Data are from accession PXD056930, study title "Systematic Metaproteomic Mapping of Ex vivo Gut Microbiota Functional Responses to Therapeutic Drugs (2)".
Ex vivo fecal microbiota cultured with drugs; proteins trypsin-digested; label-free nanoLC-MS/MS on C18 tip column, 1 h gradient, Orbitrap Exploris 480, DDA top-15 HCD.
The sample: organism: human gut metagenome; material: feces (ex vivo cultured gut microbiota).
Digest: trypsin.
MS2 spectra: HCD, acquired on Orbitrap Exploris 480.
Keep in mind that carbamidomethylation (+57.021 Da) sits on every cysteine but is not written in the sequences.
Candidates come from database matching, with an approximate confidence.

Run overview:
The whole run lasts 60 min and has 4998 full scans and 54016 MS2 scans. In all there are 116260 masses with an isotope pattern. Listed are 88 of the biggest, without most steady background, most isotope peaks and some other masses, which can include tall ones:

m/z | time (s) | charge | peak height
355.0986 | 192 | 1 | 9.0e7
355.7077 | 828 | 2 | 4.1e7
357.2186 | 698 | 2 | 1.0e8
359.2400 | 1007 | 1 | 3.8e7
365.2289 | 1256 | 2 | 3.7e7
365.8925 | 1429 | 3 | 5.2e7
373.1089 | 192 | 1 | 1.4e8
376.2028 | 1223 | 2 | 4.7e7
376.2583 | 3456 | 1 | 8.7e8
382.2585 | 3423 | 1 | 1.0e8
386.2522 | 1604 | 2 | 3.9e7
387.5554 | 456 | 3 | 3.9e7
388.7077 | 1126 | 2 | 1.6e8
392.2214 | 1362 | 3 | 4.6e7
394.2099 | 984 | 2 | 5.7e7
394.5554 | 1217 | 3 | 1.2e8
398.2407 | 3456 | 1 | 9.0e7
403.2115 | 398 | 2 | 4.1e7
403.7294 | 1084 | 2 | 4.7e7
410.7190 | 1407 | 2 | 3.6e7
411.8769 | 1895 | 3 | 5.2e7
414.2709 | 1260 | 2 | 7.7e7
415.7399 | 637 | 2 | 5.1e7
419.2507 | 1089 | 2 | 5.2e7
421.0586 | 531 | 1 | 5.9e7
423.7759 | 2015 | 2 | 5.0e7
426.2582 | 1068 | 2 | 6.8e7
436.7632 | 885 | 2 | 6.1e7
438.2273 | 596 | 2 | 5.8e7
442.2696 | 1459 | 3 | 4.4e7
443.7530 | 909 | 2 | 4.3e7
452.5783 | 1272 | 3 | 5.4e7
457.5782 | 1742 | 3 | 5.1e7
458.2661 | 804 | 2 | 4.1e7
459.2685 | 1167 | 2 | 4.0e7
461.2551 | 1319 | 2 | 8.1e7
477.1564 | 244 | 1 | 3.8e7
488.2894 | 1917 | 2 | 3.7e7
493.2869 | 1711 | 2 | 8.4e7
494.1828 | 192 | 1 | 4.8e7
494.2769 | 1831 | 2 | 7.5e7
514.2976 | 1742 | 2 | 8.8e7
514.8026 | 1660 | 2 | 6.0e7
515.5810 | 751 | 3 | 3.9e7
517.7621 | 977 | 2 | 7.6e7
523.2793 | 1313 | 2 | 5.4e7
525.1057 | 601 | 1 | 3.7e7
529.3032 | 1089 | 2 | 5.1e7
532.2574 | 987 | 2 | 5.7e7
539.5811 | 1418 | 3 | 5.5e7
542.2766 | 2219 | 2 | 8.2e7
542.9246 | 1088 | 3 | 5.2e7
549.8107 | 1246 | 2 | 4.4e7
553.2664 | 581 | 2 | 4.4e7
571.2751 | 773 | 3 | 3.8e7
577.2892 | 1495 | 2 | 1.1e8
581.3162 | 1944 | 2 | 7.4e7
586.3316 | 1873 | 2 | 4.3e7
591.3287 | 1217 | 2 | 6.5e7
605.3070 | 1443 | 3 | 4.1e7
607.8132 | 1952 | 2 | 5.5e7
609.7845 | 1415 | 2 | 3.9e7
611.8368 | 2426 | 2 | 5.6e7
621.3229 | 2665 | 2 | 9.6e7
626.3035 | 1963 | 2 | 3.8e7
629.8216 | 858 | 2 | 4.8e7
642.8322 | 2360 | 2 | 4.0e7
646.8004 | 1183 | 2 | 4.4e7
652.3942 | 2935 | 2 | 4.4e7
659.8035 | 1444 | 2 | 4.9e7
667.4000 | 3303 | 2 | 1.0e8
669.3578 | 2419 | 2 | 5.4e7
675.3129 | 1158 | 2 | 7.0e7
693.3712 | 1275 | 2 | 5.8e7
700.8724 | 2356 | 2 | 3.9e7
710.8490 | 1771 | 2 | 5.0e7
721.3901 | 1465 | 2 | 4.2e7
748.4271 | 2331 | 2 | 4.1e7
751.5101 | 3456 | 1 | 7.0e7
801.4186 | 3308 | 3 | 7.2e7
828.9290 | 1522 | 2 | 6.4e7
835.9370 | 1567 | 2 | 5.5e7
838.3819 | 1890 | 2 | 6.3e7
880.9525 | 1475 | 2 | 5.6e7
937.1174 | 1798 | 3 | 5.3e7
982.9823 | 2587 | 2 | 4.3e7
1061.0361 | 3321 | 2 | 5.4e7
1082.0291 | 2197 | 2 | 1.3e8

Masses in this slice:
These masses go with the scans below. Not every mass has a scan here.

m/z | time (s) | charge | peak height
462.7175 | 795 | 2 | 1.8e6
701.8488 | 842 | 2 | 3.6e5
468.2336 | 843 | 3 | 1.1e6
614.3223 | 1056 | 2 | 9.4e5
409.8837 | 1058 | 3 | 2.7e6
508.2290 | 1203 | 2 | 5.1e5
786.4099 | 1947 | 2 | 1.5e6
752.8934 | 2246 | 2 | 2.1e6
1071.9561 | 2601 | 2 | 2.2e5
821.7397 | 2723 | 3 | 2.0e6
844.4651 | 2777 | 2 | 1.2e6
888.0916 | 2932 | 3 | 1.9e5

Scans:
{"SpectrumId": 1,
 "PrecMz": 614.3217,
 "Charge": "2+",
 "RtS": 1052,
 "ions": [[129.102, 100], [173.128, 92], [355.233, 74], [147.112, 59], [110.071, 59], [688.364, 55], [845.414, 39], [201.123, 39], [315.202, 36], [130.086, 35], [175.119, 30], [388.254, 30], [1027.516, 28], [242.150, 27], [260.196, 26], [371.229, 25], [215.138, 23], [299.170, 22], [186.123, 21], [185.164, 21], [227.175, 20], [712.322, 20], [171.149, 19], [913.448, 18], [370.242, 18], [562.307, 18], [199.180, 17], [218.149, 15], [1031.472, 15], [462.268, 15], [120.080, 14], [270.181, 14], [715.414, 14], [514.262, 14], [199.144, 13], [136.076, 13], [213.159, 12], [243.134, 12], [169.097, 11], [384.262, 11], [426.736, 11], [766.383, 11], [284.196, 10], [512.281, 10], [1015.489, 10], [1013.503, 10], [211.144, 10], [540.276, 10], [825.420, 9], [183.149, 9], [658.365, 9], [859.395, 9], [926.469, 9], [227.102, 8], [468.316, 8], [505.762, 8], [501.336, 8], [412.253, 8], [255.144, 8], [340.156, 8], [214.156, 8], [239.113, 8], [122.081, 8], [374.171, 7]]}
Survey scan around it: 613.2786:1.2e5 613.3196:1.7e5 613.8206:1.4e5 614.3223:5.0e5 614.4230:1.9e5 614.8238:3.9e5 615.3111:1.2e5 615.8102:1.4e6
Peak assignments: 147.112 = y1 +K, 218.149 = y2 +A, 315.202 = y3 +P, 462.268 = y4 +F, 688.364 = y6 +PE, 825.420 = y7 +H, 926.469 = y8 +T, 1027.516 = y9 +T, 514.262 = y9^2, 201.123 = b2 +TV, 540.276 = b5 +TTH, 129.102 = y1-H2O, 130.086 = y1-NH3, 173.128 = a2, 512.281 = a5, 374.171 = int. PEF, 110.071 = immonium H, 120.080 = immonium F
Candidates, best first: {"TVTTHPEFPAK": "99%"}

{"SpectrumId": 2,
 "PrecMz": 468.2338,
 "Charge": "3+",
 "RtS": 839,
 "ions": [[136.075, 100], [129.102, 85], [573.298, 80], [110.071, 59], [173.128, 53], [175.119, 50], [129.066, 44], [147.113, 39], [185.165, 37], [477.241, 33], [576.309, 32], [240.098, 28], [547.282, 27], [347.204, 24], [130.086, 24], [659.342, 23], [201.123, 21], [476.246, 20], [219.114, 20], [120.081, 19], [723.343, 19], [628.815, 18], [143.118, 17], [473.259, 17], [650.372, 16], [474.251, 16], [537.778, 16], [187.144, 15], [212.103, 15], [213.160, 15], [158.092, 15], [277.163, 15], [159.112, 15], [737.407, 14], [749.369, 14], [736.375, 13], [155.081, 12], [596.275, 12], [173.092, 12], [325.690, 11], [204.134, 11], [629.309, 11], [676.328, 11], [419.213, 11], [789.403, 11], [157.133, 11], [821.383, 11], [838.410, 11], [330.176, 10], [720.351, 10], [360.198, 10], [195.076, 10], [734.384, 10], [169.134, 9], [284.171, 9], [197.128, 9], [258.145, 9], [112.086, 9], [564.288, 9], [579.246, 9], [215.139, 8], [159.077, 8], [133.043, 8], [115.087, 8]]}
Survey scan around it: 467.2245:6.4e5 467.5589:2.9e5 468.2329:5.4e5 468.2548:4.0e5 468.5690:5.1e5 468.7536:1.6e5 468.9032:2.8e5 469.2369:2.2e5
Peak assignments: 175.119 = y1 +R, 347.204 = y3 +TA, 476.246 = y4 +E, 547.282 = y5 +A, 676.328 = y6 +E, 789.403 = y7 +L, 473.259 = y8^2 +R, 537.778 = y9^2 +E, 573.298 = y10^2 +A, 158.092 = y1-NH3, 330.176 = y3-NH3, 564.288 = y10-H2O^2, 628.815 = y11-NH3^2, 240.098 = b2-H2O, 596.275 = b5-H2O, 838.410 = b7-H2O, 112.086 = immonium R-NH3
Candidates, best first: {"EQAERLEAETAR": "99%"}

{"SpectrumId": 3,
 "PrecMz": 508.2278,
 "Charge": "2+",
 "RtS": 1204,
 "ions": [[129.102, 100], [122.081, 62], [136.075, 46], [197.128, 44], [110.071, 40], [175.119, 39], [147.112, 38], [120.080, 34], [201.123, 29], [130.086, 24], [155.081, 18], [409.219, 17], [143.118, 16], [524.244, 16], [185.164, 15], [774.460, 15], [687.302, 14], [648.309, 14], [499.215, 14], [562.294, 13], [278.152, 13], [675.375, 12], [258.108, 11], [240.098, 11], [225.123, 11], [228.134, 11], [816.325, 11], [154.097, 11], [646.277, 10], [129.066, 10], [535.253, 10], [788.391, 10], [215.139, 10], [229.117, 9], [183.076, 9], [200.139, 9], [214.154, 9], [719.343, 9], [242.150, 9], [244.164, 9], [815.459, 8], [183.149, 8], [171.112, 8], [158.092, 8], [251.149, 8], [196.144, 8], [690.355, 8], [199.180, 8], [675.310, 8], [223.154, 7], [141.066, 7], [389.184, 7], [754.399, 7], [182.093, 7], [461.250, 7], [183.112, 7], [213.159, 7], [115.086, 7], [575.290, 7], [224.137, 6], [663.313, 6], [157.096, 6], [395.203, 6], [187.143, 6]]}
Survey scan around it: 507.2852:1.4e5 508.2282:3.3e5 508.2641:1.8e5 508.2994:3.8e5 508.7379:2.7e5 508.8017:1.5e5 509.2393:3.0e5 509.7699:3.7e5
Peak assignments: 175.119 = y1 +R, 409.219 = y3 +FS, 524.244 = y4 +D, 687.302 = y5 +Y, 158.092 = y1-NH3, 182.093 = b2-H2O, 183.076 = b2-NH3, 499.215 = p-H2O^2, 120.080 = immonium F, 136.075 = immonium Y
Candidates, best first: {"QAEYDFSR": "80%"}

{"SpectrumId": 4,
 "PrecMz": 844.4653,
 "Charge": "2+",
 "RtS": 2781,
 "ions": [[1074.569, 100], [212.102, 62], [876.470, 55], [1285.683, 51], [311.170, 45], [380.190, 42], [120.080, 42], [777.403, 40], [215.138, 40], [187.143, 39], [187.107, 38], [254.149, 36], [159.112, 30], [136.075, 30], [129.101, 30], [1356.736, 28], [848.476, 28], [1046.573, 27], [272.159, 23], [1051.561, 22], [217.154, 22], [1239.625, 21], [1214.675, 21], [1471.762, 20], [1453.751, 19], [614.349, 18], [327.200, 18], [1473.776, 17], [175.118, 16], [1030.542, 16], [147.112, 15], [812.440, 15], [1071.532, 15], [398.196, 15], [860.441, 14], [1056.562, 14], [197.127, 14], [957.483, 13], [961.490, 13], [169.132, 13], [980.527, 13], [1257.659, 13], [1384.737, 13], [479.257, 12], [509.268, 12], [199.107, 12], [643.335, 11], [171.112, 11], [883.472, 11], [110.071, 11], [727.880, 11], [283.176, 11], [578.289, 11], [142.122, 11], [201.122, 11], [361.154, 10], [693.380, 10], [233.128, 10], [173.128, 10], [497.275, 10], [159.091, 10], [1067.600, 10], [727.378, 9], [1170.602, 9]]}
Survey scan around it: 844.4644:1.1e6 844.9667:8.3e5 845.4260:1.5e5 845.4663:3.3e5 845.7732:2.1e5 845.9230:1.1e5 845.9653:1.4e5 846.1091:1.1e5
Peak assignments: 217.154 = y2 +VV, 614.349 = y6, 812.440 = y8 +PT, 1067.600 = y10 +RV, 1214.675 = y11 +F, 1473.776 = y14 +GMA, 215.138 = b2 +LT, 272.159 = b3 +G, 777.403 = b7, 876.470 = b8 +V, 1074.569 = b10 +PT, 1285.683 = b12 +PN, 643.335 = b12^2, 1384.737 = b13 +V, 1471.762 = b14 +S, 197.127 = b2-H2O, 254.149 = b3-H2O, 1056.562 = b10-H2O, 1453.751 = b14-H2O, 727.378 = b14-H2O^2, 727.880 = b14-NH3^2, 187.143 = a2, 848.476 = a8, 1046.573 = a10, 1356.736 = a13, 159.112 = int. VS-CO, 171.112 = int. PT-CO, 187.107 = int. VS, 199.107 = int. PT, 212.102 = int. PN, 311.170 = int. PNV, 361.154 = int. TGMA, 509.268 = int. PTPNV, 120.080 = immonium F
Candidates, best first: {"LTGMAFRVPTPNVSVV": "99%"}

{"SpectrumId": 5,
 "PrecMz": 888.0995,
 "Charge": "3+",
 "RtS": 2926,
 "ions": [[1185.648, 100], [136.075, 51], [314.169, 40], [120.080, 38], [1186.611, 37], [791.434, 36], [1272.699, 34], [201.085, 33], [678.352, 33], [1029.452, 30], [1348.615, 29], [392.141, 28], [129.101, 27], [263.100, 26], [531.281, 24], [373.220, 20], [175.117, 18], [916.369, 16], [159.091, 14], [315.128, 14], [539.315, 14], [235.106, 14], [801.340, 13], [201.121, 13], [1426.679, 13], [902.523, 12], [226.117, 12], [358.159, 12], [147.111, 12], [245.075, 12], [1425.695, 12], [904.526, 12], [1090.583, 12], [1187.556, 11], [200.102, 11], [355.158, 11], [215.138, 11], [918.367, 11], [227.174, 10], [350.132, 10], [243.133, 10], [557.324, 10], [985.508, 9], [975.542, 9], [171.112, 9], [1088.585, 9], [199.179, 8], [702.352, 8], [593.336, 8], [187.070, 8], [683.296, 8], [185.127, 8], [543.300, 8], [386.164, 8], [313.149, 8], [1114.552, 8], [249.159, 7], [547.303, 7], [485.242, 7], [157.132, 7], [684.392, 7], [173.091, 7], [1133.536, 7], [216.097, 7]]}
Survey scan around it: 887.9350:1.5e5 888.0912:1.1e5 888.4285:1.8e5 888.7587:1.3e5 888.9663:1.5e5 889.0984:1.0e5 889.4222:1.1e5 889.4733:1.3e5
Peak assignments: 175.117 = y1 +R, 531.281 = y10^2, 216.097 = b3 +ASG, 985.508 = b11, 1187.556 = b13 +SD
Candidates, best first: {"ASGVADDVAKASDVAEDLADAAEKTSR": "30%"}

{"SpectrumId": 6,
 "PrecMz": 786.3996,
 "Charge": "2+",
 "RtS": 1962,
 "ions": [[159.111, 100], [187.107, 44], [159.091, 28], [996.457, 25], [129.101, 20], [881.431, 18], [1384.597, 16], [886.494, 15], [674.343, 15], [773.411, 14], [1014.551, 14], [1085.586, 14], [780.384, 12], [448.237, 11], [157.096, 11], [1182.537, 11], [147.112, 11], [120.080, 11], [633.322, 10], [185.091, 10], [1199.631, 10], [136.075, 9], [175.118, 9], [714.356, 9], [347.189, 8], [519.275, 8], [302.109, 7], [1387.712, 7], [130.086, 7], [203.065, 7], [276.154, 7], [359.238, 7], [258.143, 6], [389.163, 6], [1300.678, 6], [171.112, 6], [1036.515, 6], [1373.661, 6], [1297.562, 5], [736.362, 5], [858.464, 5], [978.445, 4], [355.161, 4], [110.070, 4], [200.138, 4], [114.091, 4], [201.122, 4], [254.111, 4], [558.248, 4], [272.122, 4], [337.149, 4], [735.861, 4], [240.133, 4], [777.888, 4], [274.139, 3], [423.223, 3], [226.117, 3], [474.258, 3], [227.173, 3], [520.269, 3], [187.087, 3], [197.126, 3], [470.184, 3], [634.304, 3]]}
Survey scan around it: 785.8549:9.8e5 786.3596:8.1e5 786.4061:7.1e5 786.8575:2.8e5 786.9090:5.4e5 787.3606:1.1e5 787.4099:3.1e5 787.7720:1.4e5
Peak assignments: 175.118 = y1 +R, 359.238 = y3 +IA, 674.343 = y6 +AED, 773.411 = y7 +V, 886.494 = y8 +L, 1014.551 = y9 +Q, 1085.586 = y10 +A, 1199.631 = y11 +N, 1300.678 = y12 +T, 1387.712 = y13 +S, 185.091 = b2 +SP, 272.122 = b3 +S, 558.248 = b6 +TNA, 254.111 = b3-H2O, 355.161 = b4-H2O, 470.184 = b5-NH3, 881.431 = b9-NH3, 157.096 = a2, 777.888 = p-NH3^2
Candidates, best first: {"SPSTNAQLVAEDIAR": "90%"}
Probable second peptide in the scan: SVSDWDTFNATAEK (2+, m/z 785.85): 147.112 = y1, 187.107 = b2, 274.139 = b3, 276.154 = y2, 347.189 = y3, 389.163 = b4, 448.237 = y4, 519.275 = y5, 780.384 = y7, 996.457 = y9, 1182.537 = y10, 1297.562 = y11, 1384.597 = y12

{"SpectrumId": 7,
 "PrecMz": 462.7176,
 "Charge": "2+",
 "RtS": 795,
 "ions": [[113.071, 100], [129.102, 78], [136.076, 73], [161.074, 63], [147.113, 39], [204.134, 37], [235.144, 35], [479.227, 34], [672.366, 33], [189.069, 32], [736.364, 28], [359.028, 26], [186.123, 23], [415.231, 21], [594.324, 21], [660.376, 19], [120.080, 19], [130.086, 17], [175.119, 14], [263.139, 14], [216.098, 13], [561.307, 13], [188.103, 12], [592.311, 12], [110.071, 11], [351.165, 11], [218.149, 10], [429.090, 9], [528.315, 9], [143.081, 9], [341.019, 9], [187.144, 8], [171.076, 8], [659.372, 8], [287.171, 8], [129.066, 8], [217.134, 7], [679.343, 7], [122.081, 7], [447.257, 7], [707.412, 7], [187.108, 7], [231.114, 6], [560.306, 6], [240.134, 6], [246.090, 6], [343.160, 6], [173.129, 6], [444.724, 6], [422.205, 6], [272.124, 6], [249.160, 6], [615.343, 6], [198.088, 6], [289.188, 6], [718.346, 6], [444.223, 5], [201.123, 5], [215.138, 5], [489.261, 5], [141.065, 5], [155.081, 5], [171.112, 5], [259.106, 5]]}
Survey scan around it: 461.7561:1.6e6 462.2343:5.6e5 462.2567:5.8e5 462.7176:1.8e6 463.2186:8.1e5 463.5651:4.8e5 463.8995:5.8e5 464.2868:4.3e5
Peak assignments: 147.113 = y1 +K, 204.134 = y2 +G, 351.165 = y3 +M[Oxidation], 422.205 = y4 +A, 479.227 = y5 +G, 592.311 = y6 +L, 679.343 = y7 +S, 736.364 = y8 +G, 189.069 = b2 +GM, 246.090 = b3 +G, 129.102 = y1-H2O, 130.086 = y1-NH3, 186.123 = y2-H2O, 187.108 = y2-NH3, 287.171 = y3-CH4SO, 415.231 = y5-CH4SO, 528.315 = y6-CH4SO, 615.343 = y7-CH4SO, 672.366 = y8-CH4SO, 161.074 = a2
Candidates, best first: {"GMGSLGAM[Oxidation]GK": "99%"}

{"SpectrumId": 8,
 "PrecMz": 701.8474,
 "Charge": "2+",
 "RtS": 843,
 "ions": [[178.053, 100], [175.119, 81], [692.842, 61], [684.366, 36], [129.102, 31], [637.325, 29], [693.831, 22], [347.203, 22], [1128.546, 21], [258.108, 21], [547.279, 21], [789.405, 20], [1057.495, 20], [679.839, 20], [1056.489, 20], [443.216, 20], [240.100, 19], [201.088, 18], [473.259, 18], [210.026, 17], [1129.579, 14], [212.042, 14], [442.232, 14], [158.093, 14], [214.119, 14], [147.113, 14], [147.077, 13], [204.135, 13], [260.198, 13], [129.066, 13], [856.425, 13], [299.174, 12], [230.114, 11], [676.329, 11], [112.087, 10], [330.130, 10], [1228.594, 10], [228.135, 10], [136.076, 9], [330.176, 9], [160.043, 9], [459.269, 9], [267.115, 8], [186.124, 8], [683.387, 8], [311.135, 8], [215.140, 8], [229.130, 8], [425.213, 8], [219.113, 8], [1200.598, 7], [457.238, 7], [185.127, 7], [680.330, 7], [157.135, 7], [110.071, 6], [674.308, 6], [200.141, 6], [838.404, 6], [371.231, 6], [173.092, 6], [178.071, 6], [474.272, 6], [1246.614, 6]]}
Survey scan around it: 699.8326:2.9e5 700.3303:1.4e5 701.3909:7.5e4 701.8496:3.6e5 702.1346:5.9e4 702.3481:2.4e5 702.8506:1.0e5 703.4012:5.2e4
Same neutral mass as scan 2, in a different charge state and at about the same time. Recurring here: that scan's y1, y3, y5, y6, y7 and y8^2.
Peak assignments: 175.119 = y1 +R, 347.203 = y3 +TA, 547.279 = y5 +AE, 676.329 = y6 +E, 789.405 = y7 +L, 473.259 = y8^2 +R, 637.325 = y11^2 +QAE, 258.108 = b2 +EQ, 856.425 = b7, 1056.489 = b9 +AE, 1228.594 = b11 +TA, 158.093 = y1-NH3, 229.130 = y2-NH3, 330.176 = y3-NH3, 1128.546 = y10-NH3, 240.100 = b2-H2O, 311.135 = b3-H2O, 838.404 = b7-H2O, 230.114 = a2, 692.842 = p-H2O^2, 173.092 = int. TA, 201.088 = int. AE, 330.130 = int. EAE, 443.216 = int. LEAE, 112.087 = immonium R-NH3, 1057.495 = b9+i
Candidates, best first: {"EQAERLEAETAR": "99%"}

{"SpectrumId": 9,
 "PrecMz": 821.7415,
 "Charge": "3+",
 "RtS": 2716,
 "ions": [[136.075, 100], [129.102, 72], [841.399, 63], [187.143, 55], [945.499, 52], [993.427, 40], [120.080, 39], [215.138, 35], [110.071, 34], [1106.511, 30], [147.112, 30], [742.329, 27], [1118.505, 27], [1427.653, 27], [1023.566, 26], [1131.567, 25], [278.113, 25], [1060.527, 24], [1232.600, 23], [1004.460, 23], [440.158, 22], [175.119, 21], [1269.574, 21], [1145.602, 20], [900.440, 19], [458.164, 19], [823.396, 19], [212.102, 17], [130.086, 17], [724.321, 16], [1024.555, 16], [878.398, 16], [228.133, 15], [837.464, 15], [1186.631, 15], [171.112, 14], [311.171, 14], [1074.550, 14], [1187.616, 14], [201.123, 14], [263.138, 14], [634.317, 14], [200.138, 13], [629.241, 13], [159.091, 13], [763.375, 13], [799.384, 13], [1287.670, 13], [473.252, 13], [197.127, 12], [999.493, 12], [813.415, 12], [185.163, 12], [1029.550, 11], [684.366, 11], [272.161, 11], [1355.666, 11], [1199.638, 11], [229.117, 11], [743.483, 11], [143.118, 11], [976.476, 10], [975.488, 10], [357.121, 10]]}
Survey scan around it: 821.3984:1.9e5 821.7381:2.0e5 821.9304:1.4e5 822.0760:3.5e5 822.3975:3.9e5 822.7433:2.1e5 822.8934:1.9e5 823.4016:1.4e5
Peak assignments: 147.112 = y1 +K, 634.317 = y5, 945.499 = y8 +PTL, 473.252 = y8^2, 1060.527 = y9 +D, 1131.567 = y10 +A, 1232.600 = y11 +T, 629.241 = b6, 742.329 = b7 +I, 841.399 = b8 +V, 1004.460 = b9 +Y, 1118.505 = b10 +N, 129.102 = y1-H2O, 130.086 = y1-NH3, 724.321 = b7-H2O, 823.396 = b8-H2O, 799.384 = b15-H2O^2, 110.071 = immonium H, 136.075 = immonium Y, 159.091 = immonium W
Candidates, best first: {"TTSHDSIVYNLTADPTLTEAWK": "99%"}
Probable second peptide in the scan: TLGTYIDDIDQTMR (2+, m/z 821.40): 175.119 = y1, 215.138 = b2, 272.161 = b3, 763.375 = y6, 878.398 = y7, 993.427 = y8, 1106.511 = y9, 1269.574 = y10

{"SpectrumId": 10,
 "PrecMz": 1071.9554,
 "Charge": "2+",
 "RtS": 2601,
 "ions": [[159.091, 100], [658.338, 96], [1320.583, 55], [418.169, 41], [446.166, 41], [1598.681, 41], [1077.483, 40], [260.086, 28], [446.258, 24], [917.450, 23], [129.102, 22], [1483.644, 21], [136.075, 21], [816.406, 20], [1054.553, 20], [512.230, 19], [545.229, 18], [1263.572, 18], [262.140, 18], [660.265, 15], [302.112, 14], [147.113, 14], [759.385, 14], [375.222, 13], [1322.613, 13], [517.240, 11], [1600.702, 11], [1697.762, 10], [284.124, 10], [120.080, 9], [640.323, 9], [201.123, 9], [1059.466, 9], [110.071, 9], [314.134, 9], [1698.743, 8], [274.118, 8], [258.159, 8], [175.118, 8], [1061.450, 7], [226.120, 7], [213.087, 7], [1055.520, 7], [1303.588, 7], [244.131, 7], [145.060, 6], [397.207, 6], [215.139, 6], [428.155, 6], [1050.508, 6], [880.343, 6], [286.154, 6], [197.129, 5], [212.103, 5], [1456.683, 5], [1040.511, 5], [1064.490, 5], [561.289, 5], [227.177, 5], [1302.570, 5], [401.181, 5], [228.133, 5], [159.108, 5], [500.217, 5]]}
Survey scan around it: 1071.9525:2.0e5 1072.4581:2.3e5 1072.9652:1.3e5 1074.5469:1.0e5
Peak assignments: 147.113 = y1 +K, 262.140 = y2 +D, 375.222 = y3 +L, 446.258 = y4 +A, 561.289 = y5 +D, 658.338 = y6 +P, 759.385 = y7 +T, 816.406 = y8 +G, 917.450 = y9 +T, 1077.483 = y10 +C, 1263.572 = y11 +W, 1320.583 = y12 +G, 1483.644 = y13 +Y, 1598.681 = y14 +D, 145.060 = b2 +SG, 260.086 = b3 +D, 446.166 = b4 +W, 545.229 = b5 +V, 660.265 = b6 +D, 880.343 = b8 +YG, 129.102 = y1-H2O, 244.131 = y2-H2O, 640.323 = y6-H2O, 1059.466 = y10-H2O, 1302.570 = y12-H2O, 428.155 = b4-H2O, 418.169 = a4, 517.240 = a5, 213.087 = int. PD, 258.159 = int. WV-CO, 274.118 = int. DW-CO, 284.124 = int. PDA, 286.154 = int. WV, 302.112 = int. DW, 314.134 = int. TPD, 397.207 = int. PDAL, 401.181 = int. DWV, 512.230 = int. PDALD, 136.075 = immonium Y, 159.091 = immonium W
Candidates, best first: {"SGDWVDYGWCTGTPDALDK": "99%"}

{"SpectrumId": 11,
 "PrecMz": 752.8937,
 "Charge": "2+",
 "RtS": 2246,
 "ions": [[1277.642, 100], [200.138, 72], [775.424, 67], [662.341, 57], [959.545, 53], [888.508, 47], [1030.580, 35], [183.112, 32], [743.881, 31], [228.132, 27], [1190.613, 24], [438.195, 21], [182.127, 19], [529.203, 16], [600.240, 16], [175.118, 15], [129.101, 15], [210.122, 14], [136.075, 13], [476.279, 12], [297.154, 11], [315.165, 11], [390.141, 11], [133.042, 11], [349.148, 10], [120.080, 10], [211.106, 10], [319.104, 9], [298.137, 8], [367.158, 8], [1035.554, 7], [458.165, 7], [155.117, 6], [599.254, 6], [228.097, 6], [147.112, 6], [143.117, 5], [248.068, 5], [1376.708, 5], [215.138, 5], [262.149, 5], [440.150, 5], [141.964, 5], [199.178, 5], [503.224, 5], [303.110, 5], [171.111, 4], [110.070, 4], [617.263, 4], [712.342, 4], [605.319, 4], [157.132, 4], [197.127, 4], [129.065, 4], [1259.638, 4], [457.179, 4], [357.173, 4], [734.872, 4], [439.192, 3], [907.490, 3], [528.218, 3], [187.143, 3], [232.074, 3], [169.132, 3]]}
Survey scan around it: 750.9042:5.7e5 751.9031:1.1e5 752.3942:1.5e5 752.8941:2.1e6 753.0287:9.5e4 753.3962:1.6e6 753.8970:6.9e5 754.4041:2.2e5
Peak assignments: 175.118 = y1 +R, 262.149 = y2 +S, 476.279 = y4 +TL, 605.319 = y5 +E, 662.341 = y6 +G, 775.424 = y7 +I, 888.508 = y8 +I, 959.545 = y9 +A, 1030.580 = y10 +A, 1190.613 = y11 +C, 1277.642 = y12 +S, 1376.708 = y13 +V, 228.132 = b2 +QV, 315.165 = b3 +S, 617.263 = b6 +CAA, 1259.638 = y12-H2O, 210.122 = b2-H2O, 211.106 = b2-NH3, 297.154 = b3-H2O, 298.137 = b3-NH3, 457.179 = b4-H2O, 458.165 = b4-NH3, 528.218 = b5-H2O, 529.203 = b5-NH3, 599.254 = b6-H2O, 600.240 = b6-NH3, 712.342 = b7-H2O, 200.138 = a2, 743.881 = p-H2O^2, 143.117 = int. IG-CO, 171.111 = int. IG, 187.143 = int. TL-CO, 197.127 = int. TL-H2O, 215.138 = int. TL, 232.074 = int. CA, 248.068 = int. SC, 303.110 = int. CAA, 319.104 = int. SCA, 390.141 = int. SCAA, 133.042 = immonium C(cam)
Candidates, best first: {"QVSCAAIIGETLSR": "99%"}

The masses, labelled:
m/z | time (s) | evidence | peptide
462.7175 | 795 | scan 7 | GMGSLGAM[Oxidation]GK
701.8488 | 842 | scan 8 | EQAERLEAETAR
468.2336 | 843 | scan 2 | EQAERLEAETAR
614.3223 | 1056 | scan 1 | TVTTHPEFPAK
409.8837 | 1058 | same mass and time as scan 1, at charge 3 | TVTTHPEFPAK
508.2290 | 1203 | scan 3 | QAEYDFSR (uncertain)
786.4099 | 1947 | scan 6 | SPSTNAQLVAEDIAR
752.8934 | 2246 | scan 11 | QVSCAAIIGETLSR
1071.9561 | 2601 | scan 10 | SGDWVDYGWCTGTPDALDK
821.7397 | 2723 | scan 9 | TTSHDSIVYNLTADPTLTEAWK
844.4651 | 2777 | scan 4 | LTGMAFRVPTPNVSVV
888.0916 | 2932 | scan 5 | ASGVADDVAKASDVAEDLADAAEKTSR (only a guess)